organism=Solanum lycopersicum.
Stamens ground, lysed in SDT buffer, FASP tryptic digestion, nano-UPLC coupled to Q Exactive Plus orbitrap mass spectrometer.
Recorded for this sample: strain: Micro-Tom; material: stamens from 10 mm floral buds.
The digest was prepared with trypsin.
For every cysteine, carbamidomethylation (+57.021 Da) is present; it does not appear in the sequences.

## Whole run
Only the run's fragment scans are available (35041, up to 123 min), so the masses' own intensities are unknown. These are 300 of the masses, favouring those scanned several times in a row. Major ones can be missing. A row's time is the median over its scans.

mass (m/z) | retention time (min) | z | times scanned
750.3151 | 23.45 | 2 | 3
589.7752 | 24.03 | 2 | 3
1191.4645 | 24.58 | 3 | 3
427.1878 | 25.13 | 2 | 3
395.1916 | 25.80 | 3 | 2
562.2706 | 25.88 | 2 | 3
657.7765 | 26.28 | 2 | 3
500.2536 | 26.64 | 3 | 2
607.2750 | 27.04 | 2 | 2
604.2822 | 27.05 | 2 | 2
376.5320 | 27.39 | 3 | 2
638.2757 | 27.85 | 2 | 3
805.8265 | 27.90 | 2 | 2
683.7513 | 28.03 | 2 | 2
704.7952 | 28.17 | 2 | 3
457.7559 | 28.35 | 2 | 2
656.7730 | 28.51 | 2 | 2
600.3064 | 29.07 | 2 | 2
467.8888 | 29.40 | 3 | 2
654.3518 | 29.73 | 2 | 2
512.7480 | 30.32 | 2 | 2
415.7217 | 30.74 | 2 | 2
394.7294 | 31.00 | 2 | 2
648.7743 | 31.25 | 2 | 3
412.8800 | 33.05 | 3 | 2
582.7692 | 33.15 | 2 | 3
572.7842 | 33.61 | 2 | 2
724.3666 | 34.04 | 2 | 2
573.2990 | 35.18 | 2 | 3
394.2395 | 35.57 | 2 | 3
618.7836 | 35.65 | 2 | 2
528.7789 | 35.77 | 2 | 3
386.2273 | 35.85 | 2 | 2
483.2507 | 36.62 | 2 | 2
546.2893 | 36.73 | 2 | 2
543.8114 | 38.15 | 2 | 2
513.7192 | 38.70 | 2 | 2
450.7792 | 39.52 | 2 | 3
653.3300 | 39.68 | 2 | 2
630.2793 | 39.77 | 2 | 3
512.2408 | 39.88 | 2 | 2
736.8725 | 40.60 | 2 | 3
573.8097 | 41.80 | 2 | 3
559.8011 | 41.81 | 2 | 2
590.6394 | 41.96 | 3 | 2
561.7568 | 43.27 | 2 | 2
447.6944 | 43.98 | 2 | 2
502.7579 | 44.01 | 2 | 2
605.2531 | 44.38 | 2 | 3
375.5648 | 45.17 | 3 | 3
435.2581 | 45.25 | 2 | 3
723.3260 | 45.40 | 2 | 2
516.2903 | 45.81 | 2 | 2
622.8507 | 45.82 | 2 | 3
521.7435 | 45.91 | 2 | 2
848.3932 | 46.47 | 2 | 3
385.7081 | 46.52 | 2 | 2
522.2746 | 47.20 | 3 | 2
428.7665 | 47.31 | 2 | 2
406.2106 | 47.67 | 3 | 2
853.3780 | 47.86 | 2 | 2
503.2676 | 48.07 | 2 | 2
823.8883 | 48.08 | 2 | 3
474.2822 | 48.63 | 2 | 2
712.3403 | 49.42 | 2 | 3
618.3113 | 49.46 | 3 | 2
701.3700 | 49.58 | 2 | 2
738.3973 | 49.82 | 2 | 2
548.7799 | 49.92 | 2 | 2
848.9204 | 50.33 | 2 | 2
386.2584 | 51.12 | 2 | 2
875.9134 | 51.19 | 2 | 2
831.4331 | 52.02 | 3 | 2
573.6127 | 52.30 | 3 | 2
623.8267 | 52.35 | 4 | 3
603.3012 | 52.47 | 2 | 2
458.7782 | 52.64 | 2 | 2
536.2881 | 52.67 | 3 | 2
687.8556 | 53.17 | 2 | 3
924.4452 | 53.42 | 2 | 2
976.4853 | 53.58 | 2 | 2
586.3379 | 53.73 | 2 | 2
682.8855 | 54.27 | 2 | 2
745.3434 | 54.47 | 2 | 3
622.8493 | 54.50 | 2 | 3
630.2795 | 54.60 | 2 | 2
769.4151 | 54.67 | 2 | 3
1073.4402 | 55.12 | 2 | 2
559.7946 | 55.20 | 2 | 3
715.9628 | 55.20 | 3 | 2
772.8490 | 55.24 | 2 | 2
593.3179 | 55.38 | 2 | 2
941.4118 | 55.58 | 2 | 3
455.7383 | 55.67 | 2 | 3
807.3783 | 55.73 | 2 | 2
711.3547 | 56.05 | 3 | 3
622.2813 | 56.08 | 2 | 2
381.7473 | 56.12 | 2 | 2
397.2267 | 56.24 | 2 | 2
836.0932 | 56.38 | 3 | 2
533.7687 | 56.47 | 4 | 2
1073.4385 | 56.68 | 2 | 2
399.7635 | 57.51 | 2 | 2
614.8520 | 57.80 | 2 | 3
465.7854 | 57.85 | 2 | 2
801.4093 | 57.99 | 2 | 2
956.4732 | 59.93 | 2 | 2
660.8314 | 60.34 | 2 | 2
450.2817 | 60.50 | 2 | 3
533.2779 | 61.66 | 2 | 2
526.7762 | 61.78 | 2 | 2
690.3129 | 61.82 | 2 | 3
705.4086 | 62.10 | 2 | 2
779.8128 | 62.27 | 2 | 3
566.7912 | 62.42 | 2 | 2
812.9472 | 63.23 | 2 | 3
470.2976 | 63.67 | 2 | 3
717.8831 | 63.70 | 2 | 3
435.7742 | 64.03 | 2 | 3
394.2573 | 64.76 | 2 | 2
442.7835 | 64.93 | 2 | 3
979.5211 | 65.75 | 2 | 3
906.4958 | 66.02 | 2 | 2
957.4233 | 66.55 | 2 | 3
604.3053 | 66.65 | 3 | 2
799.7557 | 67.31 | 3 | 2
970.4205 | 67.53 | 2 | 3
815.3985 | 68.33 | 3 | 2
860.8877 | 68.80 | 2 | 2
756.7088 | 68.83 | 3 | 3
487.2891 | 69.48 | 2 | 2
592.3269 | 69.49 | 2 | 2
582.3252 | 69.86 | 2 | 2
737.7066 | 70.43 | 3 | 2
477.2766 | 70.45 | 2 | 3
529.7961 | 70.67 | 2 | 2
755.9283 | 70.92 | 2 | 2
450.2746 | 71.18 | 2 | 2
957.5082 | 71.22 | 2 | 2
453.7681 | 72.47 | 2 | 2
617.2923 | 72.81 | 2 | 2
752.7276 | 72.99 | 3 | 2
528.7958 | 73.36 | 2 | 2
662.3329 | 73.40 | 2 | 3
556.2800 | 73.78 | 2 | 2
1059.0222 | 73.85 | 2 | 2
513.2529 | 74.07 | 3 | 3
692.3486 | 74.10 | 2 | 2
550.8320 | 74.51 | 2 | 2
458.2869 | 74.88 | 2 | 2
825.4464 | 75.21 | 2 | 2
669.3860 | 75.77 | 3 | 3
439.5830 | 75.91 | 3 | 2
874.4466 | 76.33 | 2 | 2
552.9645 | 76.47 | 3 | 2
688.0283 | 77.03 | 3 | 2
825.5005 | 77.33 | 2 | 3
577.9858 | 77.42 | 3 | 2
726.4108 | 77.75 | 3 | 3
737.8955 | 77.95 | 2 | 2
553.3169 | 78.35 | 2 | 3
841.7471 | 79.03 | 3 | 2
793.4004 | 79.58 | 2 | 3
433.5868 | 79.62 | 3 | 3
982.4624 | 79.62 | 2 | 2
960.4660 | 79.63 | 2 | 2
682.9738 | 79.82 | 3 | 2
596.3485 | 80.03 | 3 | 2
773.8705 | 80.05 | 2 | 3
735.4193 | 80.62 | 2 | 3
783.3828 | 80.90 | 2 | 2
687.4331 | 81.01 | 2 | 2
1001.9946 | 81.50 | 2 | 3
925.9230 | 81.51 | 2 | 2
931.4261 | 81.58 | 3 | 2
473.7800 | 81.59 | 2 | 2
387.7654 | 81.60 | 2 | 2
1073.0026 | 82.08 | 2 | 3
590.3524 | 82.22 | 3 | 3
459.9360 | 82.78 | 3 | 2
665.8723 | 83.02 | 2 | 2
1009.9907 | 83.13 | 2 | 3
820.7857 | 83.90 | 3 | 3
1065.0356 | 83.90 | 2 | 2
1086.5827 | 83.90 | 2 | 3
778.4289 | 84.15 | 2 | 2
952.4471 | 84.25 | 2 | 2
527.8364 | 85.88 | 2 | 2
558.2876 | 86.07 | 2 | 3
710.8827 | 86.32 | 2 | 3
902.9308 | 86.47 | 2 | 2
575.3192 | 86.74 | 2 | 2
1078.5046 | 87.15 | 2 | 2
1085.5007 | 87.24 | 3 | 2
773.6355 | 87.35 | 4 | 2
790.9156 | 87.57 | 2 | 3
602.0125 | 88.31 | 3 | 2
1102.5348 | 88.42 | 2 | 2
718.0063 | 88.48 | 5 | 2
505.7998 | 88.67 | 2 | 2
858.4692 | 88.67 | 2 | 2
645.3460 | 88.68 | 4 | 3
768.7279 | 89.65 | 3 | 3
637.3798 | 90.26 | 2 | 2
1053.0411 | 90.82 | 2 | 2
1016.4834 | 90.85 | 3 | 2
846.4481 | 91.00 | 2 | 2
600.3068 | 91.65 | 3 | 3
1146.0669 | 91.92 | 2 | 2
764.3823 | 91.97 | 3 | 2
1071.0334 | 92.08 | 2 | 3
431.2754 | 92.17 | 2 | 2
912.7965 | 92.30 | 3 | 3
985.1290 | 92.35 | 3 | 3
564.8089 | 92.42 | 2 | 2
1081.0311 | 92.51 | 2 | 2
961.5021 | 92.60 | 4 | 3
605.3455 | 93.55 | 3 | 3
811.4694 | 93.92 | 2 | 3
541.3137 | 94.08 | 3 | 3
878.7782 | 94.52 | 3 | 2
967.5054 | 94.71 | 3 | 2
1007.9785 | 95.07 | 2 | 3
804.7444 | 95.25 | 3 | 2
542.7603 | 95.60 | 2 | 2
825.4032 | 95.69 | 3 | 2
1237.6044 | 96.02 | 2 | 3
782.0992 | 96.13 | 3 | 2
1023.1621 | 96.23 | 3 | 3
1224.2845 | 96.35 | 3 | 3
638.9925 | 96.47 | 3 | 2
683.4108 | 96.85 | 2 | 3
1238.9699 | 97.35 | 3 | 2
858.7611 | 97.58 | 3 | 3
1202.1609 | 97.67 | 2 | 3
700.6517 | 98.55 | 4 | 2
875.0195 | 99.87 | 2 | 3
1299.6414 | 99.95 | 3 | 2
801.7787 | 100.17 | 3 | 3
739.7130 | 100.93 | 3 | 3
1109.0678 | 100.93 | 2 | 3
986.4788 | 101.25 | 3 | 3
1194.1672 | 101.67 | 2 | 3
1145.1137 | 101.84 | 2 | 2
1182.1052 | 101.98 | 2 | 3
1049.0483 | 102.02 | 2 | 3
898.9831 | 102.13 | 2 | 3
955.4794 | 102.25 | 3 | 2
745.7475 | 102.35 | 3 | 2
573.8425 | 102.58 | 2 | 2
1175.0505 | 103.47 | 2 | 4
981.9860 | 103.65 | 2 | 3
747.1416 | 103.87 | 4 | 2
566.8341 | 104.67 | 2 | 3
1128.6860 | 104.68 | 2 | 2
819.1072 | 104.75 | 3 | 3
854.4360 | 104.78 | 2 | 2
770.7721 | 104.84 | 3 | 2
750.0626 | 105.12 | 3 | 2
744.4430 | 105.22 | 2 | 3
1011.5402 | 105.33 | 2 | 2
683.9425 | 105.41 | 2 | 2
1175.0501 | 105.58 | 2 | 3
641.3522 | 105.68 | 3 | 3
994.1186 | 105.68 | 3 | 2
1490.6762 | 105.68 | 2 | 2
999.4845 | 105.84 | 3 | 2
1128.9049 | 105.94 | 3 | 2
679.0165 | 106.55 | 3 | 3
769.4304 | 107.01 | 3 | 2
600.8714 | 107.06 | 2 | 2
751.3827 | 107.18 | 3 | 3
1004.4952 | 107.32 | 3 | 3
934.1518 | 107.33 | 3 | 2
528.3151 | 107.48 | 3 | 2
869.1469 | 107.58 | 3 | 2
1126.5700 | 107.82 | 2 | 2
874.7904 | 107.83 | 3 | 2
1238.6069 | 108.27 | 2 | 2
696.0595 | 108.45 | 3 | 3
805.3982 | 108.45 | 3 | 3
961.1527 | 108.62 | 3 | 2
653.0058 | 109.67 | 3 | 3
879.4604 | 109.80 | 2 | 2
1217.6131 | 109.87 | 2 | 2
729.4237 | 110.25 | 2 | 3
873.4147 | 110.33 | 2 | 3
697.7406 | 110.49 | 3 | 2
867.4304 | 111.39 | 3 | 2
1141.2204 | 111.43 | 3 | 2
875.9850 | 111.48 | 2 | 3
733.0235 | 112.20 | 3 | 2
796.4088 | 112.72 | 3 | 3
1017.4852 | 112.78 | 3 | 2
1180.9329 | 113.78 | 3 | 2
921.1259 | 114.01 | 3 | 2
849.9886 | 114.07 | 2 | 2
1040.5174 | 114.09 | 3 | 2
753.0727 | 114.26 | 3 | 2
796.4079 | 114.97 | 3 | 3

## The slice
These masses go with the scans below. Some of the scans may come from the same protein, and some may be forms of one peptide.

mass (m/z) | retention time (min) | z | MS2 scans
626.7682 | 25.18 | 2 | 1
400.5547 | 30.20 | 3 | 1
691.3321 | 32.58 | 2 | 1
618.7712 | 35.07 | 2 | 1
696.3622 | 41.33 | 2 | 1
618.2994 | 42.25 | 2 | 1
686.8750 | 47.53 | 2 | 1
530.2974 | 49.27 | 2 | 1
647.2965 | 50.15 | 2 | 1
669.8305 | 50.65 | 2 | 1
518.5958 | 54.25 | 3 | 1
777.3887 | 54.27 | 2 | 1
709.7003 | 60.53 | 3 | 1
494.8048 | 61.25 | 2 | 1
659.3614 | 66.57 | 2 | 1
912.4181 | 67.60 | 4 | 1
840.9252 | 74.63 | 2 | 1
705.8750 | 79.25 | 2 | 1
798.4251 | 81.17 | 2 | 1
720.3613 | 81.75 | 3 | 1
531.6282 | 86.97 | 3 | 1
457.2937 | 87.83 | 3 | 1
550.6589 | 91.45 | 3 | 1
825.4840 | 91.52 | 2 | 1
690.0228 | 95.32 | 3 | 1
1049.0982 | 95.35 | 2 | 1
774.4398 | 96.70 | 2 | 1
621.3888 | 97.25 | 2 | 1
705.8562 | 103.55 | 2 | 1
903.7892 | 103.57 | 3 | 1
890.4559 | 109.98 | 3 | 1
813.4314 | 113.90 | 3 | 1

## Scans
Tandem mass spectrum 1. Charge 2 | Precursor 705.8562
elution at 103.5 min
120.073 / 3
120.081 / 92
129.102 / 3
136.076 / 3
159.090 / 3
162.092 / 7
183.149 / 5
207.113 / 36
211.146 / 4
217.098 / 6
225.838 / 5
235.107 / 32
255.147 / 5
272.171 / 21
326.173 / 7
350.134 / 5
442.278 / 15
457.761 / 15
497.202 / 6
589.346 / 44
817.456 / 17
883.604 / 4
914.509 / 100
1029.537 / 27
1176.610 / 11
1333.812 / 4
Peak identities: 272.171: y2 | 442.278: y4 | 589.346: y5 | 817.456: y7 | 914.509: y8 | 457.761: y8^2 | 1029.537: y9 | 1176.610: y10 | 235.107: b2 | 497.202: b4 | 255.147: y2-NH3 | 217.098: b2-H2O | 207.113: a2 | 183.149: internal PL-CO | 211.146: internal PL | 326.173: internal DPL | 350.134: internal SFD | 120.081: Imm-F
Candidate: FSFDPLDFGIPR
Probability: 99%
Next best: none close
Protein: anthranilate phosphoribosyltransferase (LOC101257271, A0A3Q7H148)

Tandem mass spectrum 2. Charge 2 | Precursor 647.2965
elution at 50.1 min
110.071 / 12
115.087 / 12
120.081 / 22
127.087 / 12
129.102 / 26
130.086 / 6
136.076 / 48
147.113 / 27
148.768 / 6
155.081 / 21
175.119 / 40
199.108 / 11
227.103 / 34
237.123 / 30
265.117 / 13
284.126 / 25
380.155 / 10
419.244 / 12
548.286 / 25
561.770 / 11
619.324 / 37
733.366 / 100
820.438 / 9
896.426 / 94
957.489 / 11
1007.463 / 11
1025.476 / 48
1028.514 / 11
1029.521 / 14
Peak identities: 175.119: y1 | 419.244: y3 | 548.286: y4 | 619.324: y5 | 733.366: y6 | 896.426: y7 | 1025.476: y8 | 561.770: y9^2 | 1007.463: y8-H2O | 380.155: b5-H2O | 127.087: internal GP-CO | 155.081: internal GP | 199.108: internal PE-CO | 227.103: internal PE | 284.126: internal GPE | 136.076: Imm-Y
Candidate: GGGPEYNAEMLR
Probability: 99%
Next best: none close
Protein: anthranilate phosphoribosyltransferase (LOC101257271, A0A3Q7H148)

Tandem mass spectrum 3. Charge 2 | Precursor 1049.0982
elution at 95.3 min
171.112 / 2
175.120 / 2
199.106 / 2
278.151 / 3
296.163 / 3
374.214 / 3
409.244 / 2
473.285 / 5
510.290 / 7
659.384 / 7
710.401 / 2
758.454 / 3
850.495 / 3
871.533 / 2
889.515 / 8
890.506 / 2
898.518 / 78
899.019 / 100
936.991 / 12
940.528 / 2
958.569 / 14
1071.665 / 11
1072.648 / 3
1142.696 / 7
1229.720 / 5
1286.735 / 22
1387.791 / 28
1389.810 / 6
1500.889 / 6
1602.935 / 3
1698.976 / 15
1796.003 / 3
Peak identities: 175.120: y1 | 374.214: y3 | 473.285: y4 | 659.384: y6 | 758.454: y7 | 871.533: y8 | 958.569: y9 | 1071.665: y10 | 1142.696: y11 | 1229.720: y12 | 1286.735: y13 | 1387.791: y14 | 1500.889: y15 | 1698.976: y17 | 1796.003: y18 | 898.518: y18^2 | 710.401: b7 | 889.515: y18-H2O^2 | 940.528: y19-NH3^2 | 171.112: internal TP-CO | 199.106: internal TP | 278.151: internal TPP-H2O | 296.163: internal TPP | 409.244: internal PPTL | 510.290: internal PPTLT | 899.019: y18^2 iso1
Candidate: LSTPPTLTGSAISLVSVVQAR
Probability: 99%
Next best: none close
Protein: Dolichyl-diphosphooligosaccharide--protein glycosyltransferase 48 kDa subunit (A0A3Q7EUP1)

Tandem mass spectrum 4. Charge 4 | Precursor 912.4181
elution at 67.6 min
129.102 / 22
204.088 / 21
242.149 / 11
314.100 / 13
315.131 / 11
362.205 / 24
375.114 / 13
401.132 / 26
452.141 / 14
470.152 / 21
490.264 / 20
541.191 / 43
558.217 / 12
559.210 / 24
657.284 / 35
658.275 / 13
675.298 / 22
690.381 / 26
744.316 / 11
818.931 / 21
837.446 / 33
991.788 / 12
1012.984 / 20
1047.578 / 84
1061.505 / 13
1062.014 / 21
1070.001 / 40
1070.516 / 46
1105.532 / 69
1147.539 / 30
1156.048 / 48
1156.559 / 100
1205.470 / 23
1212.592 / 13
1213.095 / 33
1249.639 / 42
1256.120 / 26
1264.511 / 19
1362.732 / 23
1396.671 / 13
Peak identities: 362.205: y3 | 490.264: y4 | 690.381: y6 | 837.446: y7 | 1047.578: y9 | 1249.639: y11 | 1362.732: y12 | 818.931: y14^2 | 1012.984: y18^2 | 1070.001: y19^2 | 1105.532: y20^2 | 1156.048: y21^2 | 1212.592: y22^2 | 1256.120: y23^2 | 675.298: b7 | 129.102: y1-H2O | 1061.505: y19-NH3^2 | 1147.539: y21-NH3^2 | 314.100: b3-NH3 | 401.132: b4-NH3 | 558.217: b6-H2O | 559.210: b6-NH3 | 657.284: b7-H2O | 658.275: b7-NH3 | 744.316: b8-H2O | 1205.470: b13-H2O | 242.149: internal LQ | 375.114: internal SGDD | 1062.014: y19-NH3^2 iso1 | 1156.559: y21^2 iso1 | 1213.095: y22^2 iso1
Candidate: QSDSSAVSGDDSSLTANSADDHHLSDPIFSLQSQK
Probability: 90%
Next best: none close
Protein: Band 7 domain-containing protein (LOC101254460, A0A3Q7FMF5)

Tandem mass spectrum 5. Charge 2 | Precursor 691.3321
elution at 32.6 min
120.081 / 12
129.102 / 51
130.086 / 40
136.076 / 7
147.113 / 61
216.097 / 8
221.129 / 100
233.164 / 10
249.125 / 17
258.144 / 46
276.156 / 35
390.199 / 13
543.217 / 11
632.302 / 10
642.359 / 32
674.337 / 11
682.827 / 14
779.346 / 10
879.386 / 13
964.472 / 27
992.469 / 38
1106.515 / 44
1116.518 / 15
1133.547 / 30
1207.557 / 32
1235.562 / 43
Peak identities: 147.113: y1 | 276.156: y2 | 390.199: y3 | 1133.547: y9 | 249.125: b2 | 879.386: b7 | 992.469: b8 | 1106.515: b9 | 1235.562: b10 | 129.102: y1-H2O | 130.086: y1-NH3 | 258.144: y2-H2O | 1116.518: y9-NH3 | 632.302: y10-NH3^2 | 221.129: a2 | 964.472: a8 | 1207.557: a10 | 682.827: precursor-NH3^2 | 120.081: Imm-F
Candidate: TFEERDTLNEK
Probability: 99%
Next best: none close
Protein: Band 7 domain-containing protein (LOC101254460, A0A3Q7FMF5)

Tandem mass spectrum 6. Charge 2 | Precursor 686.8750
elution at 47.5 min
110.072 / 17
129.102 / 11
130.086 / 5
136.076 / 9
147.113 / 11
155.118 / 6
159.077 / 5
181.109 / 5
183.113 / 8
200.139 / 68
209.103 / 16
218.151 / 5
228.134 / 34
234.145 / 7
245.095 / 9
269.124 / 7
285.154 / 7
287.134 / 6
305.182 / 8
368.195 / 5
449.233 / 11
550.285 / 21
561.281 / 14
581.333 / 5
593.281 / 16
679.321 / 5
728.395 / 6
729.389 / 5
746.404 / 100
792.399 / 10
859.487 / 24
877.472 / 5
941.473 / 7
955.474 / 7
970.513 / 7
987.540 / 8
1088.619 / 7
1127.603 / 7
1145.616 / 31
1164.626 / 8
Peak identities: 147.113: y1 | 234.145: y2 | 449.233: y4 | 550.285: y5 | 746.404: y7 | 859.487: y8 | 987.540: y9 | 1145.616: y11 | 228.134: b2 | 285.154: b3 | 129.102: y1-H2O | 130.086: y1-NH3 | 728.395: y7-H2O | 970.513: y9-NH3 | 1127.603: y11-H2O | 368.195: b4-H2O | 200.139: a2 | 159.077: internal GT | 269.124: internal GTQ-H2O | 287.134: internal GTQ
Candidate: NLGTQLPVTSQSK
Probability: 99%
Next best: none close
Protein: Band 7 domain-containing protein (LOC101254460, A0A3Q7FMF5)

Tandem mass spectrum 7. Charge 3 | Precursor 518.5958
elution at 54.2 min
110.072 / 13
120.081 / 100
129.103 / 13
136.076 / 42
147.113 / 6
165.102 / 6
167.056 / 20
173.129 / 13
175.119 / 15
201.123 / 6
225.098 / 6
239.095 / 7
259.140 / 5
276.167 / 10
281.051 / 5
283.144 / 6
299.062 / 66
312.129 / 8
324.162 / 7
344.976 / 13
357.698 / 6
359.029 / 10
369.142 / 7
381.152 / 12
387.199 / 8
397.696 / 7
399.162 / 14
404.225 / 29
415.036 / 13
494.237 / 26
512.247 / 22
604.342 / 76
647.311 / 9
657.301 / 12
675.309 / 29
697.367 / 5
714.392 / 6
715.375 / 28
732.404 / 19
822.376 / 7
Peak identities: 175.119: y1 | 276.167: y2 | 404.225: y3 | 604.342: y5 | 732.404: y6 | 312.129: b3 | 399.162: b4 | 512.247: b5 | 675.309: b6 | 822.376: b7 | 259.140: y2-NH3 | 387.199: y3-NH3 | 714.392: y6-H2O | 715.375: y6-NH3 | 357.698: y6-H2O^2 | 381.152: b4-H2O | 494.237: b5-H2O | 657.301: b6-H2O | 647.311: a6 | 173.129: internal SL-CO | 201.123: internal SL | 225.098: internal SH | 110.072: Imm-H | 120.081: Imm-F | 136.076: Imm-Y
Candidate: SSHSLYFQSLQTR
Probability: 99%
Next best: none close
Protein: Dolichyl-diphosphooligosaccharide--protein glycosyltransferase 48 kDa subunit (A0A3Q7EUP1)

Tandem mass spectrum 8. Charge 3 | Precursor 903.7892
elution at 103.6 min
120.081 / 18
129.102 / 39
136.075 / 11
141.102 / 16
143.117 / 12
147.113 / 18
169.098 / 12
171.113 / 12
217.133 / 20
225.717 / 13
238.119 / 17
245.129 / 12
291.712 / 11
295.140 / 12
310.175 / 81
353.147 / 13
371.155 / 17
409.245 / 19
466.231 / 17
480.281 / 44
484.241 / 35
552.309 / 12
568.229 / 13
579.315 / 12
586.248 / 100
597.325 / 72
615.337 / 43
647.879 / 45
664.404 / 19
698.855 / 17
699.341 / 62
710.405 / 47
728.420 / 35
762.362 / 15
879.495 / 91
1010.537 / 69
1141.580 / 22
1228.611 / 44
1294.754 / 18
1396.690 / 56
Peak identities: 147.113: y1 | 310.175: y2 | 409.245: y3 | 480.281: y4 | 664.404: y6 | 879.495: y8 | 1010.537: y9 | 1141.580: y10 | 1228.611: y11 | 1396.690: y13 | 698.855: y13^2 | 615.337: b6 | 728.420: b7 | 129.102: y1-H2O | 371.155: b4-H2O | 484.241: b5-H2O | 597.325: b6-H2O | 710.405: b7-H2O | 141.102: internal PA-CO | 143.117: internal AV-CO | 169.098: internal PA | 171.113: internal AV | 586.248: internal PTNASD | 136.075: Imm-Y
Candidate: EGTTLLLPTNASDPASMMSQALAVYK
Probability: 90%
Next best: none close
Protein: Band 7 domain-containing protein (LOC101254460, A0A3Q7FMF5)

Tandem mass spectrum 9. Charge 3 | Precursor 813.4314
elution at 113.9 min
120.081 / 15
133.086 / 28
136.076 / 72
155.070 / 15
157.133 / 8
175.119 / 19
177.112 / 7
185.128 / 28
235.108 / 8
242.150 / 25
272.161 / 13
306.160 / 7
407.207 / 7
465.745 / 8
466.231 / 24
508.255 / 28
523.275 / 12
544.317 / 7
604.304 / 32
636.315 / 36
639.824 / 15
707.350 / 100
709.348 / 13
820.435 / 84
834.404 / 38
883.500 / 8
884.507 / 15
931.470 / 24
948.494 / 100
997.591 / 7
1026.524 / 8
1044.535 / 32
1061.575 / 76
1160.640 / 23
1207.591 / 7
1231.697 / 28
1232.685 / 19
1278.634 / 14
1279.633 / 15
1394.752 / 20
Peak identities: 175.119: y1 | 306.160: y2 | 407.207: y3 | 508.255: y4 | 636.315: y5 | 707.350: y6 | 820.435: y7 | 948.494: y8 | 1061.575: y9 | 1160.640: y10 | 1231.697: y11 | 1394.752: y12 | 185.128: b2 | 272.161: b3 | 834.404: b8 | 1044.535: b10 | 1207.591: b11 | 1278.634: b12 | 465.745: y8-H2O^2 | 466.231: y8-NH3^2 | 1026.524: b10-H2O | 157.133: a2 | 235.108: internal YA | 242.150: internal IQ | 544.317: internal PLYAV | 136.076: Imm-Y | 1279.633: b12 iso1
Candidate: LASYGVENPLYAVIQLAQTTMR
Probability: 99%
Next best: none close
Protein: Band 7 domain-containing protein (LOC101254460, A0A3Q7FMF5)

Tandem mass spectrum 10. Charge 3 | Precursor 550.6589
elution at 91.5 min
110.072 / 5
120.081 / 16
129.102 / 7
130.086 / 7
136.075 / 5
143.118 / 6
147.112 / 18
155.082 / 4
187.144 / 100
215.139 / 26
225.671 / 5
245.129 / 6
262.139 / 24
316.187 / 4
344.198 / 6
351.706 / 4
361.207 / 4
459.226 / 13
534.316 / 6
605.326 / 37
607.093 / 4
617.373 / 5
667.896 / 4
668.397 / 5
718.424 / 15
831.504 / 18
Peak identities: 147.112: y1 | 262.139: y2 | 361.207: y3 | 605.326: y5 | 718.424: y6 | 831.504: y7 | 534.316: y9^2 | 667.896: y12^2 | 215.139: b2 | 316.187: b3 | 129.102: y1-H2O | 130.086: y1-NH3 | 351.706: b7-H2O^2 | 187.144: a2 | 155.082: internal PG | 245.129: internal PF | 344.198: internal PFV | 459.226: internal PFVD | 617.373: internal PGIHVL | 110.072: Imm-H | 120.081: Imm-F | 668.397: y12^2 iso1
Candidate: TLTPGIHVLIPFVDK
Probability: 99%
Next best: none close
Protein: Band 7 domain-containing protein (LOC101254460, A0A3Q7FMF5)

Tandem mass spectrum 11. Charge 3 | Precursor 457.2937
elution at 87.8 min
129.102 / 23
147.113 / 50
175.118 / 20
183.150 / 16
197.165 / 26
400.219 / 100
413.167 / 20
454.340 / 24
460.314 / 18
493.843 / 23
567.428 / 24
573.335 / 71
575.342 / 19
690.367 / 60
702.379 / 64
Peak identities: 147.113: y1 | 460.314: y4 | 575.342: y5 | 690.367: y6 | 454.340: b4 | 567.428: b5 | 129.102: y1-H2O
Candidate: KILVLLDDLSIK
Probability: 99%
Next best: none close
Protein: Dolichyl-diphosphooligosaccharide--protein glycosyltransferase 48 kDa subunit (A0A3Q7EUP1)

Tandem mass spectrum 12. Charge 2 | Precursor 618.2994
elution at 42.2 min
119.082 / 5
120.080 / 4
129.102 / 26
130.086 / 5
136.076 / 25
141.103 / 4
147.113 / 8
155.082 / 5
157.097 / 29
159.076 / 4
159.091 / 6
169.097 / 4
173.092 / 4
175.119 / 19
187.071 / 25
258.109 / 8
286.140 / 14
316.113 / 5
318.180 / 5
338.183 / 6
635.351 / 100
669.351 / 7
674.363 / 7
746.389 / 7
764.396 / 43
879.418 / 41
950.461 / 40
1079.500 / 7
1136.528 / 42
Peak identities: 175.119: y1 | 338.183: y2 | 635.351: y5 | 318.180: y5^2 | 764.396: y6 | 879.418: y7 | 950.461: y8 | 1079.500: y9 | 1136.528: y10 | 157.097: b2 | 286.140: b3 | 746.389: y6-H2O | 129.102: a2 | 159.076: internal GE-CO | 187.071: internal GE | 258.109: internal GEA | 316.113: internal EAD | 136.076: Imm-Y
Candidate: VGEADEPSIYR
Probability: 99%
Next best: none close
Protein: Dolichyl-diphosphooligosaccharide--protein glycosyltransferase 48 kDa subunit (A0A3Q7EUP1)

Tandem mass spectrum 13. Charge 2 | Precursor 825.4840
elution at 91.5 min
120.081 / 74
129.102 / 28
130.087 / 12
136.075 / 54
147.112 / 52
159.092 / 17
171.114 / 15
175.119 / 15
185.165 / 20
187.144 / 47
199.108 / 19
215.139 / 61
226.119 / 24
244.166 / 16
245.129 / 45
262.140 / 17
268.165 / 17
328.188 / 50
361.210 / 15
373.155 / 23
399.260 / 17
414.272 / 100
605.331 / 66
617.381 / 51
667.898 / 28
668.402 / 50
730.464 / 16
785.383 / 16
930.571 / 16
Same neutral mass as scan 10, in a different charge state and at about the same time. The peaks in common include that scan's b2, y1, y2, y3, y5 and y12^2.
Peak identities: 147.112: y1 | 262.140: y2 | 361.210: y3 | 605.331: y5 | 930.571: y8 | 667.898: y12^2 | 215.139: b2 | 129.102: y1-H2O | 130.087: y1-NH3 | 187.144: a2 | 268.165: internal PGI | 617.381: internal PGIHVL | 120.081: Imm-F
Candidate: TLTPGIHVLIPFVDK
Probability: 99%
Next best: none close
Protein: Band 7 domain-containing protein (LOC101254460, A0A3Q7FMF5)

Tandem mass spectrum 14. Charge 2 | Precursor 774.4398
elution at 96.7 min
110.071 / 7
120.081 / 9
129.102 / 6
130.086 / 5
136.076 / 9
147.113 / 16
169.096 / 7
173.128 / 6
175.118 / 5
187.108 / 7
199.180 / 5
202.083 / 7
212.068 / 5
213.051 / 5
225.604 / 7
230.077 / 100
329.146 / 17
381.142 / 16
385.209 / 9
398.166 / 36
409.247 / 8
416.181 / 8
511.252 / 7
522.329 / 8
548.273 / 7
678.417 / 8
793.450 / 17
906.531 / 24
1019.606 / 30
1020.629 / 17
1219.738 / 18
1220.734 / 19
Peak identities: 147.113: y1 | 409.247: y3 | 522.329: y4 | 678.417: y6 | 793.450: y7 | 906.531: y8 | 1019.606: y9 | 1219.738: y11 | 230.077: b2 | 329.146: b3 | 416.181: b4 | 129.102: y1-H2O | 130.086: y1-NH3 | 212.068: b2-H2O | 213.051: b2-NH3 | 398.166: b4-H2O | 511.252: b5-H2O | 202.083: a2 | 169.096: internal VS-H2O | 187.108: internal VS | 385.209: internal IDGV | 136.076: Imm-Y | 1220.734: y11 iso1
Candidate: DNVSILIDGVLYVK
Probability: 99%
Next best: none close
Protein: Band 7 domain-containing protein (LOC101254460, A0A3Q7FMF5)

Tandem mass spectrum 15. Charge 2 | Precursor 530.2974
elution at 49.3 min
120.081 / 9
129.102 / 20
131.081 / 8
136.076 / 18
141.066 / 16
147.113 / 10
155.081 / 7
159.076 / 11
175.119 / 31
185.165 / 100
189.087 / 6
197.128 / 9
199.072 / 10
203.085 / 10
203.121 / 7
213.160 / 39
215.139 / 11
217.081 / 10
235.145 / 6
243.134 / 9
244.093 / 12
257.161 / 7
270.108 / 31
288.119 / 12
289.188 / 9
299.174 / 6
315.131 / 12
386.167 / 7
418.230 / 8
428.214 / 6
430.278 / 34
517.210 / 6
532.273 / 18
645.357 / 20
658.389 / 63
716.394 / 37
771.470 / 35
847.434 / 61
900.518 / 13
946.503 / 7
Peak identities: 147.113: y1 | 289.188: y3 | 418.230: y4 | 532.273: y5 | 645.357: y6 | 716.394: y7 | 847.434: y8 | 946.503: y9 | 213.160: b2 | 129.102: y1-H2O | 185.165: a2 | 203.085: internal MA | 244.093: internal NE | 299.174: internal AIN | 315.131: internal NEA | 386.167: internal NEAA | 428.214: internal AINE
Candidate: IVMAINEAAK
Probability: 99%
Next best: none close
Protein: Band 7 domain-containing protein (LOC101254460, A0A3Q7FMF5)

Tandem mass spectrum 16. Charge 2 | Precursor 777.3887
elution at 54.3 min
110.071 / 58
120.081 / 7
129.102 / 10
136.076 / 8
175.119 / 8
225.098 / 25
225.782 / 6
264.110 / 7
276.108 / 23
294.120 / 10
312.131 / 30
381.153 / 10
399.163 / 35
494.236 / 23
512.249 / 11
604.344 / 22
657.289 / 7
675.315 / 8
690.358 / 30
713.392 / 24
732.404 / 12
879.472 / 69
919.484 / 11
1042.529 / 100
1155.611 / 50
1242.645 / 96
The same neutral mass as scan 7, in a different charge state and at about the same time. Recurring here: that scan's b3, b4, b5, b6, y1, y5 and y6.
Peak identities: 175.119: y1 | 604.344: y5 | 732.404: y6 | 879.472: y7 | 1042.529: y8 | 1155.611: y9 | 1242.645: y10 | 690.358: y11^2 | 312.131: b3 | 399.163: b4 | 512.249: b5 | 675.315: b6 | 294.120: b3-H2O | 381.153: b4-H2O | 494.236: b5-H2O | 225.098: internal SH | 110.071: Imm-H | 120.081: Imm-F | 136.076: Imm-Y
Candidate: SSHSLYFQSLQTR
Probability: 99%
Next best: none close
Protein: Dolichyl-diphosphooligosaccharide--protein glycosyltransferase 48 kDa subunit (A0A3Q7EUP1)

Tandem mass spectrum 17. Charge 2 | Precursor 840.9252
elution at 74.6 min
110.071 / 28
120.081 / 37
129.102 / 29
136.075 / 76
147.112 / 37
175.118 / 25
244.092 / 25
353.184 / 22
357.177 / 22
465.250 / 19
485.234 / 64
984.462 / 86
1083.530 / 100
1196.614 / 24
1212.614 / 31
Peak identities: 147.112: y1 | 984.462: y8 | 1083.530: y9 | 1196.614: y10 | 357.177: b3 | 485.234: b4 | 129.102: y1-H2O | 244.092: internal DQ | 136.075: Imm-Y
Candidate: LDQQIVGCYVQMVK
Probability: 90%
Next best: none close
Protein: Inositol-pentakisphosphate 2-kinase (A0A3Q7GB18)

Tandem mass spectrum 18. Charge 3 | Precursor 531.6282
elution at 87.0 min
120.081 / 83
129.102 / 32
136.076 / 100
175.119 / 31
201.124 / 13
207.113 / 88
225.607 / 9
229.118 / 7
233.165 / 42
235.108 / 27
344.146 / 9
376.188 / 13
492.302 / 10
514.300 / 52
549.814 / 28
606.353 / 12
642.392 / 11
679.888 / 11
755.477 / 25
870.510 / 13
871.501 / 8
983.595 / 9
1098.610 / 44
Peak identities: 175.119: y1 | 514.300: y4 | 642.392: y5 | 755.477: y6 | 870.510: y7 | 983.595: y8 | 492.302: y8^2 | 1098.610: y9 | 549.814: y9^2 | 606.353: y10^2 | 679.888: y11^2 | 235.108: b2 | 207.113: a2 | 201.124: internal ID-CO | 229.118: internal ID | 344.146: internal DLD | 376.188: internal FID | 120.081: Imm-F | 136.076: Imm-Y
Candidate: AYFIDLDLKPLER
Probability: 99%
Next best: none close
Protein: Inositol-pentakisphosphate 2-kinase (A0A3Q7GB18)

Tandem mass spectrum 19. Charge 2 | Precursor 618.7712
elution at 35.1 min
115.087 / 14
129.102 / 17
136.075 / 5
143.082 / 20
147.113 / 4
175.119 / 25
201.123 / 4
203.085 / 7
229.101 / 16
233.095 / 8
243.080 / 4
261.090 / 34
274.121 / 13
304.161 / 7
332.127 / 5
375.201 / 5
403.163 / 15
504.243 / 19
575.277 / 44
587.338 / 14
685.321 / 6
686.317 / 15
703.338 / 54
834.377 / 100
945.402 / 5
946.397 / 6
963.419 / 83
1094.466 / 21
Peak identities: 175.119: y1 | 304.161: y2 | 375.201: y3 | 504.243: y4 | 575.277: y5 | 703.338: y6 | 834.377: y7 | 963.419: y8 | 1094.466: y9 | 143.082: b2 | 274.121: b3 | 403.163: b4 | 685.321: y6-H2O | 686.317: y6-NH3 | 945.402: y8-H2O | 946.397: y8-NH3 | 115.087: a2 | 203.085: internal AM | 233.095: internal ME-CO | 243.080: internal ME-H2O | 261.090: internal ME | 332.127: internal AME
Candidate: AAMEMQAEAER
Probability: 99%
Next best: none close
Protein: Band 7 domain-containing protein (LOC101254460, A0A3Q7FMF5)

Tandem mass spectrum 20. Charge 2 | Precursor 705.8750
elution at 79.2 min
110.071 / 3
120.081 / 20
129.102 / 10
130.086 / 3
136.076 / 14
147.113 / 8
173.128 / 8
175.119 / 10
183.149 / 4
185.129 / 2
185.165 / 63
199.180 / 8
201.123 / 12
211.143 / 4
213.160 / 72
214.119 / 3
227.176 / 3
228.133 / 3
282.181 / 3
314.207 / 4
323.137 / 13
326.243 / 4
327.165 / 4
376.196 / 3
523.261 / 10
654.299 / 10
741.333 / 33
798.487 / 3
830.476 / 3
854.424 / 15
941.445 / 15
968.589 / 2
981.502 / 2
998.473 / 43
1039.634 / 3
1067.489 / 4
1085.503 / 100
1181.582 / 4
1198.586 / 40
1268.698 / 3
Peak identities: 175.119: y1 | 376.196: y3 | 523.261: y4 | 654.299: y5 | 741.333: y6 | 854.424: y7 | 941.445: y8 | 998.473: y9 | 1085.503: y10 | 1198.586: y11 | 213.160: b2 | 326.243: b3 | 1067.489: y10-H2O | 185.165: a2 | 173.128: internal IS-CO | 199.180: internal LI-CO | 201.123: internal IS | 227.176: internal LI | 314.207: internal LIS | 120.081: Imm-F
Candidate: VLISGSLSMFSNR
Probability: 99%
Next best: none close
Protein: Dolichyl-diphosphooligosaccharide--protein glycosyltransferase 48 kDa subunit (A0A3Q7EUP1)

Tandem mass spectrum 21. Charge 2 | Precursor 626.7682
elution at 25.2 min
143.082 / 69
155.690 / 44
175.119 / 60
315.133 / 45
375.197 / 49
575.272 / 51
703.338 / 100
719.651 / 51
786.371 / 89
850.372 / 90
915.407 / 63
Against scan 19, the neutral mass is about 15.99 Da heavier. Recurring here: that scan's b2, y1, y3, y5 and y6. Shifted by that mass: that scan's y7 to 850.372.
Peak identities: 175.119: y1 | 375.197: y3 | 575.272: y5 | 703.338: y6 | 850.372: y7 | 143.082: b2 | 786.371: y7-CH4SO
Candidate: AAMEM[Oxidation]QAEAER
Probability: 99%
Next best: none close
Protein: Band 7 domain-containing protein (LOC101254460, A0A3Q7FMF5)

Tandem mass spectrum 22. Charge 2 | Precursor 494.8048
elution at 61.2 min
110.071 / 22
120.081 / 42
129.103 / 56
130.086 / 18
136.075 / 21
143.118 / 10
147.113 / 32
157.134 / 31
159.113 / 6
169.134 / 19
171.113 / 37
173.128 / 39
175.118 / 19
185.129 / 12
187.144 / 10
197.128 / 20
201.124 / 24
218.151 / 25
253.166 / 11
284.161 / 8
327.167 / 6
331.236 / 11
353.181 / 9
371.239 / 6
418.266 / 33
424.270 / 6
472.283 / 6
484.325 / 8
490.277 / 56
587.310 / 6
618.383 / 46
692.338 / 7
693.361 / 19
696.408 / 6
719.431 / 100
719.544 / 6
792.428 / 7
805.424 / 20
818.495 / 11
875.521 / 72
Peak identities: 147.113: y1 | 218.151: y2 | 331.236: y3 | 418.266: y4 | 618.383: y6 | 719.431: y7 | 818.495: y8 | 875.521: y9 | 171.113: b2 | 129.103: y1-H2O | 130.086: y1-NH3 | 201.124: y2-NH3 | 143.118: a2 | 157.134: internal LA-CO | 185.129: internal LA
Candidate: LGVTSLSLAK
Probability: 99%
Next best: none close
Protein: Dolichyl-diphosphooligosaccharide--protein glycosyltransferase 48 kDa subunit (A0A3Q7EUP1)

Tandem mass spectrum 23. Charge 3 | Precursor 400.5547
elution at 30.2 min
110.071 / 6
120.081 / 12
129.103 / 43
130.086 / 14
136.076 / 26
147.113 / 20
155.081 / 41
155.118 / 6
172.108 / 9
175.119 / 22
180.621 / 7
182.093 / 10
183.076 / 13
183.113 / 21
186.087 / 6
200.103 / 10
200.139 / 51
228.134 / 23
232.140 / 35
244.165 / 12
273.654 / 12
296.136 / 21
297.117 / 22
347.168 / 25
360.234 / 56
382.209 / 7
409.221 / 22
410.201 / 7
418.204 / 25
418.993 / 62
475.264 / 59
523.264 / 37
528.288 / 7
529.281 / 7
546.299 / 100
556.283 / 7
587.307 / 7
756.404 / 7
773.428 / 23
Peak identities: 147.113: y1 | 360.234: y3 | 180.621: y3^2 | 475.264: y4 | 546.299: y5 | 273.654: y5^2 | 773.428: y7 | 200.103: b2 | 129.103: y1-H2O | 130.086: y1-NH3 | 528.288: y5-H2O | 756.404: y7-NH3 | 182.093: b2-H2O | 183.076: b2-NH3 | 296.136: b3-H2O | 297.117: b3-NH3 | 409.221: b4-H2O | 410.201: b4-NH3 | 523.264: b5-H2O | 172.108: a2 | 186.087: internal AN | 200.139: internal NI-CO | 228.134: internal NI
Candidate: QANINIADGRK
Probability: 99%
Next best: none close
Protein: Band 7 domain-containing protein (LOC101254460, A0A3Q7FMF5)

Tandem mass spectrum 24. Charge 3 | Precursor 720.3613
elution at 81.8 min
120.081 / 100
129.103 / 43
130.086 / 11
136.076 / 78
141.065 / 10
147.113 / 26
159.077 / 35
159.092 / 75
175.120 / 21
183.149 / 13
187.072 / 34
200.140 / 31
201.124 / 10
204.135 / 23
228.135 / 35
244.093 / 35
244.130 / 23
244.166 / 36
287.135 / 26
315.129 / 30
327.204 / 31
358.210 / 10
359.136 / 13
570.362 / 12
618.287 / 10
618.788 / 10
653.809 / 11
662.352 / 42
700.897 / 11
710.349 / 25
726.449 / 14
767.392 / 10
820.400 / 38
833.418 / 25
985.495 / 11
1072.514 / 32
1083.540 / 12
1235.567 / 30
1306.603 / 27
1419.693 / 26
Peak identities: 147.113: y1 | 204.135: y2 | 662.352: y6 | 1072.514: y10 | 1235.567: y11 | 618.287: y11^2 | 1306.603: y12 | 653.809: y12^2 | 1419.693: y13 | 710.349: y13^2 | 187.072: b2 | 244.093: b3 | 315.129: b4 | 129.103: y1-H2O | 130.086: y1-NH3 | 159.077: a2 | 287.135: a4 | 200.140: internal NL-CO | 228.135: internal NL | 327.204: internal VNL | 120.081: Imm-F | 136.076: Imm-Y | 618.788: y11^2 iso1
Candidate: GEGAVNLVLAYSGEHPDFVGK
Probability: 99%
Next best: none close
Protein: Inositol-pentakisphosphate 2-kinase (A0A3Q7GB18)

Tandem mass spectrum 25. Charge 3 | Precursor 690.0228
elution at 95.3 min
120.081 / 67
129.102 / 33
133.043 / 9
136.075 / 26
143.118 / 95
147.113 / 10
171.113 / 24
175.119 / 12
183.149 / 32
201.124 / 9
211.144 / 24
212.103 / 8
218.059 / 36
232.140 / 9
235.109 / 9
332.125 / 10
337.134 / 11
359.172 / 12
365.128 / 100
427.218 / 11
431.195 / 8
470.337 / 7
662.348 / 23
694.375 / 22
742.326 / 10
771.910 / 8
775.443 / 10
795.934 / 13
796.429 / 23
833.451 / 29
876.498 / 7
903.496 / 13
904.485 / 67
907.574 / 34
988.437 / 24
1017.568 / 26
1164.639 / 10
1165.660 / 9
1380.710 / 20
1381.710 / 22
Peak identities: 175.119: y1 | 833.451: y7 | 904.485: y8 | 1017.568: y9 | 1164.639: y10 | 1380.710: y12 | 795.934: y14^2 | 218.059: b2 | 365.128: b3 | 133.043: a1 | 337.134: a3 | 183.149: internal LP-CO | 201.124: internal LS | 211.144: internal LP | 427.218: internal PLSE | 120.081: Imm-F | 796.429: y14^2 iso1 | 1381.710: y12 iso1
Candidate: CGFLPLSEFIASENSIKR
Probability: 99%
Next best: none close
Protein: Inositol-pentakisphosphate 2-kinase (A0A3Q7GB18)

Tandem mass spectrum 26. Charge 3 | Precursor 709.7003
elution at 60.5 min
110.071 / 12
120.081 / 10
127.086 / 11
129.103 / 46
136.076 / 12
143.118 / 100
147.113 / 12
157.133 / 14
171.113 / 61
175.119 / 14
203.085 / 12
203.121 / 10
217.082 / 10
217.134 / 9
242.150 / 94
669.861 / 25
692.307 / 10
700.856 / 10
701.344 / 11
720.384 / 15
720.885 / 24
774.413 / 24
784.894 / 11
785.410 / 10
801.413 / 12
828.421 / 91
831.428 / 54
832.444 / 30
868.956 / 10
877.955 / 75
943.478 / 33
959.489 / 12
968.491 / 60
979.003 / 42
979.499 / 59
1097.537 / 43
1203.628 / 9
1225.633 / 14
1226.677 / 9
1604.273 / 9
Peak identities: 175.119: y1 | 774.413: y8 | 831.428: y9 | 968.491: y10 | 1097.537: y11 | 1225.633: y12 | 669.861: y13^2 | 720.384: y14^2 | 828.421: y16^2 | 877.955: y17^2 | 943.478: y18^2 | 979.003: y19^2 | 171.113: b2 | 242.150: b3 | 868.956: y17-H2O^2 | 143.118: a2 | 203.085: internal AM | 217.082: internal SE | 110.071: Imm-H | 720.885: y14^2 iso1 | 979.499: y19^2 iso1
Candidate: GIAMVSETLKEHGGAEAASLR
Probability: 99%
Next best: none close
Protein: Band 7 domain-containing protein (LOC101254460, A0A3Q7FMF5)

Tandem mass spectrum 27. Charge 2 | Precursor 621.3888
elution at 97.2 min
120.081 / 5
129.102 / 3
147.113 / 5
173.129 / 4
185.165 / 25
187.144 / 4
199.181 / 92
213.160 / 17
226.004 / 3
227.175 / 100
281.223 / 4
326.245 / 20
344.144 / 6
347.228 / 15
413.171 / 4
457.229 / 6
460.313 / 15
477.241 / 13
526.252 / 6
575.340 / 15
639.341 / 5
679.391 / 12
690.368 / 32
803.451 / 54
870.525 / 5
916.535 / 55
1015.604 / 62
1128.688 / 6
Compared with scan 11, this peptide measures about 128.10 Da lighter. The peaks in common include scan 11's y1, y4, y5 and y6. Shifted by that mass: scan 11's b4 to 326.245 (b3 here).
Peak identities: 147.113: y1 | 347.228: y3 | 460.313: y4 | 575.340: y5 | 690.368: y6 | 803.451: y7 | 916.535: y8 | 1015.604: y9 | 1128.688: y10 | 227.175: b2 | 326.245: b3 | 129.102: y1-H2O | 199.181: a2 | 185.165: internal LV-CO | 213.160: internal LV | 344.144: internal LDD | 457.229: internal LLDD
Candidate: ILVLLDDLSIK
Probability: 99%
Next best: none close
Protein: Dolichyl-diphosphooligosaccharide--protein glycosyltransferase 48 kDa subunit (A0A3Q7EUP1)

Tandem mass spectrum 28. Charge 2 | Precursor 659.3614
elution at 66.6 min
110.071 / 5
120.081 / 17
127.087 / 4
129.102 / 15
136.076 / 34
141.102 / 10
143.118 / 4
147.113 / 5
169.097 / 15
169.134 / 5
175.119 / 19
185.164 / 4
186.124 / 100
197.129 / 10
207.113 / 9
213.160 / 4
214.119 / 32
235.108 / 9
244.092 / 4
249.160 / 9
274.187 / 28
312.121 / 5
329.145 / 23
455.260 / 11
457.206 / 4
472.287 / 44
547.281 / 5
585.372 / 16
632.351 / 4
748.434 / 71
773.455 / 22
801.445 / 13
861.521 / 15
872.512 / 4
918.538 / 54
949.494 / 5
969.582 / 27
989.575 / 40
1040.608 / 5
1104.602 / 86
Peak identities: 175.119: y1 | 472.287: y4 | 585.372: y5 | 748.434: y6 | 861.521: y7 | 918.538: y8 | 989.575: y9 | 1104.602: y10 | 214.119: b2 | 329.145: b3 | 457.206: b5 | 455.260: y4-NH3 | 312.121: b3-NH3 | 186.124: a2 | 169.134: internal PV-CO | 197.129: internal PV | 244.092: internal DAG | 136.076: Imm-Y
Candidate: NVDAGIYIPVTR
Probability: 99%
Next best: none close
Protein: Inositol-pentakisphosphate 2-kinase (A0A3Q7GB18)

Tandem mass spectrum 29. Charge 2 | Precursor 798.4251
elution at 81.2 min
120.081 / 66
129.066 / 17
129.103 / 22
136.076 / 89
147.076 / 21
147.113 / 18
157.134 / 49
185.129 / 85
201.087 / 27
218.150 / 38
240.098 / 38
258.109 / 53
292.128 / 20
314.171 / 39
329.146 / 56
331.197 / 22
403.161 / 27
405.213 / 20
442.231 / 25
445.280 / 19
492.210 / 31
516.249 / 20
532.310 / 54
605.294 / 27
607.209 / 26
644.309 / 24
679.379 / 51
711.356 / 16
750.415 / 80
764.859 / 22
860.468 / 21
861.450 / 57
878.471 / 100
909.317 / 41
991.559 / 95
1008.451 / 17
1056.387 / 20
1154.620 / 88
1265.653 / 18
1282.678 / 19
Peak identities: 147.113: y1 | 218.150: y2 | 445.280: y4 | 532.310: y5 | 679.379: y6 | 750.415: y7 | 878.471: y8 | 991.559: y9 | 1154.620: y10 | 1282.678: y11 | 185.129: b2 | 314.171: b3 | 442.231: b4 | 605.294: b5 | 129.103: y1-H2O | 860.468: y8-H2O | 861.450: y8-NH3 | 1265.653: y11-NH3 | 157.134: a2 | 201.087: internal AE | 240.098: internal EQ-H2O | 258.109: internal EQ | 292.128: internal QY | 329.146: internal AEQ | 405.213: internal QYI | 492.210: internal AEQY | 120.081: Imm-F | 136.076: Imm-Y
Candidate: IAEQYIQAFSNIAK
Probability: 99%
Next best: none close
Protein: Band 7 domain-containing protein (LOC101254460, A0A3Q7FMF5)

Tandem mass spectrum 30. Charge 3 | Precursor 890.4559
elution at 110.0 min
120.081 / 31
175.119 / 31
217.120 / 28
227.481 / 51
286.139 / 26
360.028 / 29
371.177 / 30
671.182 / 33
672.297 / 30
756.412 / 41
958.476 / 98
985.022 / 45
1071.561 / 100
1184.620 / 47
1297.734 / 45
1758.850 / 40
Peak identities: 175.119: y1 | 756.412: y6 | 958.476: y8 | 1071.561: y9 | 1184.620: y10 | 1297.734: y11 | 1758.850: y15 | 985.022: y17^2 | 286.139: b3 | 371.177: internal PLC | 672.297: internal PLCDSV | 120.081: Imm-F
Candidate: VDAAMVNPLCDSVLLISDHSLFPR
Probability: 90%
Next best: none close
Protein: Inositol-pentakisphosphate 2-kinase (A0A3Q7GB18)

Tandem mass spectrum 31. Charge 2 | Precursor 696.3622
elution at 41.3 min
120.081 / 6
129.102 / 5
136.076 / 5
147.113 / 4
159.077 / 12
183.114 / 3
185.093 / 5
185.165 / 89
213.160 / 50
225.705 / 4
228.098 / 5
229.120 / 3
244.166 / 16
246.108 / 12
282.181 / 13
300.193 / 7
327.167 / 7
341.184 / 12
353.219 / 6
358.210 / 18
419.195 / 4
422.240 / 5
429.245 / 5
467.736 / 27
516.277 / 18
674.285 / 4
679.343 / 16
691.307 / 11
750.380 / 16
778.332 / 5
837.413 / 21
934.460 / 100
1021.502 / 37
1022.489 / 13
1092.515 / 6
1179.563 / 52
Peak identities: 147.113: y1 | 244.166: y2 | 358.210: y3 | 429.245: y4 | 516.277: y5 | 679.343: y6 | 750.380: y7 | 837.413: y8 | 934.460: y9 | 467.736: y9^2 | 1021.502: y10 | 1179.563: y12 | 213.160: b2 | 300.193: b3 | 129.102: y1-H2O | 341.184: y3-NH3 | 282.181: b3-H2O | 353.219: b4-H2O | 185.165: a2 | 159.077: internal SA | 185.093: internal SP | 228.098: internal SAS-H2O | 246.108: internal SAS | 419.195: internal PSAY | 136.076: Imm-Y
Candidate: VLSASPSAYSANPK
Probability: 99%
Next best: none close
Protein: Dolichyl-diphosphooligosaccharide--protein glycosyltransferase 48 kDa subunit (A0A3Q7EUP1)

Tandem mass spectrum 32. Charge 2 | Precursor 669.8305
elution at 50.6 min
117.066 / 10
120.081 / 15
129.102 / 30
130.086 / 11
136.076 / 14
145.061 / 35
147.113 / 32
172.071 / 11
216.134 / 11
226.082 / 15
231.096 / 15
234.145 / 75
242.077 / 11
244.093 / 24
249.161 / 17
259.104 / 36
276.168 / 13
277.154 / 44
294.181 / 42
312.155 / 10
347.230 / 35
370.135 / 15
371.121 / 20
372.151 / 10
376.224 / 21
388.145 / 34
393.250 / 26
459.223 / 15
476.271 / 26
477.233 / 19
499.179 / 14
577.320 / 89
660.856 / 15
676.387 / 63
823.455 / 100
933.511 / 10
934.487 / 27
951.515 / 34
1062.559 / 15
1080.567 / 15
Peak identities: 147.113: y1 | 234.145: y2 | 347.230: y3 | 476.271: y4 | 577.320: y5 | 676.387: y6 | 823.455: y7 | 951.515: y8 | 1080.567: y9 | 145.061: b2 | 259.104: b3 | 388.145: b4 | 129.102: y1-H2O | 130.086: y1-NH3 | 216.134: y2-H2O | 933.511: y8-H2O | 934.487: y8-NH3 | 1062.559: y9-H2O | 242.077: b3-NH3 | 370.135: b4-H2O | 371.121: b4-NH3 | 499.179: b5-NH3 | 117.066: a2 | 172.071: internal GN | 226.082: internal NE-H2O | 231.096: internal TE | 244.093: internal NE | 372.151: internal NEQ | 477.233: internal FVTE | 120.081: Imm-F
Candidate: SGNEQFVTEISK
Probability: 99%
Next best: none close
Protein: Dolichyl-diphosphooligosaccharide--protein glycosyltransferase 48 kDa subunit (A0A3Q7EUP1)

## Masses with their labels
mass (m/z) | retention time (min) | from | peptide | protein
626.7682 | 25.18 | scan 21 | AAMEM[Oxidation]QAEAER | Band 7 domain-containing protein (A0A3Q7FMF5)
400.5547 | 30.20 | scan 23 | QANINIADGRK | Band 7 domain-containing protein (A0A3Q7FMF5)
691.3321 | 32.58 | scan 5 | TFEERDTLNEK | Band 7 domain-containing protein (A0A3Q7FMF5)
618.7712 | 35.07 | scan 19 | AAMEMQAEAER | Band 7 domain-containing protein (A0A3Q7FMF5)
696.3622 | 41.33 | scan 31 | VLSASPSAYSANPK | Dolichyl-diphosphooligosaccharide--protein glycosyltransferase 48 kDa subunit (A0A3Q7EUP1)
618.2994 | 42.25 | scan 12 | VGEADEPSIYR | Dolichyl-diphosphooligosaccharide--protein glycosyltransferase 48 kDa subunit (A0A3Q7EUP1)
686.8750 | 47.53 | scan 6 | NLGTQLPVTSQSK | Band 7 domain-containing protein (A0A3Q7FMF5)
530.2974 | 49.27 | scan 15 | IVMAINEAAK | Band 7 domain-containing protein (A0A3Q7FMF5)
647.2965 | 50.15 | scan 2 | GGGPEYNAEMLR | anthranilate phosphoribosyltransferase (A0A3Q7H148)
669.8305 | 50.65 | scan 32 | SGNEQFVTEISK | Dolichyl-diphosphooligosaccharide--protein glycosyltransferase 48 kDa subunit (A0A3Q7EUP1)
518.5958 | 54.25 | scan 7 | SSHSLYFQSLQTR | Dolichyl-diphosphooligosaccharide--protein glycosyltransferase 48 kDa subunit (A0A3Q7EUP1)
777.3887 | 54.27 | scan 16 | SSHSLYFQSLQTR | Dolichyl-diphosphooligosaccharide--protein glycosyltransferase 48 kDa subunit (A0A3Q7EUP1)
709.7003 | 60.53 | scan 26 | GIAMVSETLKEHGGAEAASLR | Band 7 domain-containing protein (A0A3Q7FMF5)
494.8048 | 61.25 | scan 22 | LGVTSLSLAK | Dolichyl-diphosphooligosaccharide--protein glycosyltransferase 48 kDa subunit (A0A3Q7EUP1)
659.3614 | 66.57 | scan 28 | NVDAGIYIPVTR | Inositol-pentakisphosphate 2-kinase (A0A3Q7GB18)
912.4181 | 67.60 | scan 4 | QSDSSAVSGDDSSLTANSADDHHLSDPIFSLQSQK | Band 7 domain-containing protein (A0A3Q7FMF5)
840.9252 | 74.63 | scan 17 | LDQQIVGCYVQMVK | Inositol-pentakisphosphate 2-kinase (A0A3Q7GB18)
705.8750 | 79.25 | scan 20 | VLISGSLSMFSNR | Dolichyl-diphosphooligosaccharide--protein glycosyltransferase 48 kDa subunit (A0A3Q7EUP1)
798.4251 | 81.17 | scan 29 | IAEQYIQAFSNIAK | Band 7 domain-containing protein (A0A3Q7FMF5)
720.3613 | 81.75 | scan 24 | GEGAVNLVLAYSGEHPDFVGK | Inositol-pentakisphosphate 2-kinase (A0A3Q7GB18)
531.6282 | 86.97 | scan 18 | AYFIDLDLKPLER | Inositol-pentakisphosphate 2-kinase (A0A3Q7GB18)
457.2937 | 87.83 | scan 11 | KILVLLDDLSIK | Dolichyl-diphosphooligosaccharide--protein glycosyltransferase 48 kDa subunit (A0A3Q7EUP1)
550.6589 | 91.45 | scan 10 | TLTPGIHVLIPFVDK | Band 7 domain-containing protein (A0A3Q7FMF5)
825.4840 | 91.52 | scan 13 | TLTPGIHVLIPFVDK | Band 7 domain-containing protein (A0A3Q7FMF5)
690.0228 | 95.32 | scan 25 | CGFLPLSEFIASENSIKR | Inositol-pentakisphosphate 2-kinase (A0A3Q7GB18)
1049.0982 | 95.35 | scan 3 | LSTPPTLTGSAISLVSVVQAR | Dolichyl-diphosphooligosaccharide--protein glycosyltransferase 48 kDa subunit (A0A3Q7EUP1)
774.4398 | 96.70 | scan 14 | DNVSILIDGVLYVK | Band 7 domain-containing protein (A0A3Q7FMF5)
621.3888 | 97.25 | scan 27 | ILVLLDDLSIK | Dolichyl-diphosphooligosaccharide--protein glycosyltransferase 48 kDa subunit (A0A3Q7EUP1)
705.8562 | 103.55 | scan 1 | FSFDPLDFGIPR | anthranilate phosphoribosyltransferase (A0A3Q7H148)
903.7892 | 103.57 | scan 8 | EGTTLLLPTNASDPASMMSQALAVYK | Band 7 domain-containing protein (A0A3Q7FMF5)
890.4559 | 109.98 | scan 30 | VDAAMVNPLCDSVLLISDHSLFPR | Inositol-pentakisphosphate 2-kinase (A0A3Q7GB18)
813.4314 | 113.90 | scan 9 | LASYGVENPLYAVIQLAQTTMR | Band 7 domain-containing protein (A0A3Q7FMF5)

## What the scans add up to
- Scans 1 and 2: 2 peptides of anthranilate phosphoribosyltransferase (LOC101257271, A0A3Q7H148). These scans cover residues 303-314 and 322-333 of its 401 residues.
- Scans 3, 7, 11, 12, 16, 20, 22, 27, 31 and 32: 9 peptides of Dolichyl-diphosphooligosaccharide--protein glycosyltransferase 48 kDa subunit (A0A3Q7EUP1). These scans cover residues 335-359, 504-517, 520-540, 545-557, 575-586, 605-615 and 687-696 of its 751 residues.
- Scans 4, 5, 6, 8, 9, 10, 13, 14, 15, 19, 21, 23, 26 and 29: 12 peptides of Band 7 domain-containing protein (LOC101254460, A0A3Q7FMF5). These scans cover residues 103-117, 140-153, 159-180, 191-211, 233-243, 257-267, 302-362, 368-380 and 387-421 of its 424 residues.
- Scans 17, 18, 24, 25, 28 and 30: 6 peptides of Inositol-pentakisphosphate 2-kinase (A0A3Q7GB18). These scans cover residues 17-37, 98-109, 128-151, 168-185, 404-416 and 423-436 of its 445 residues.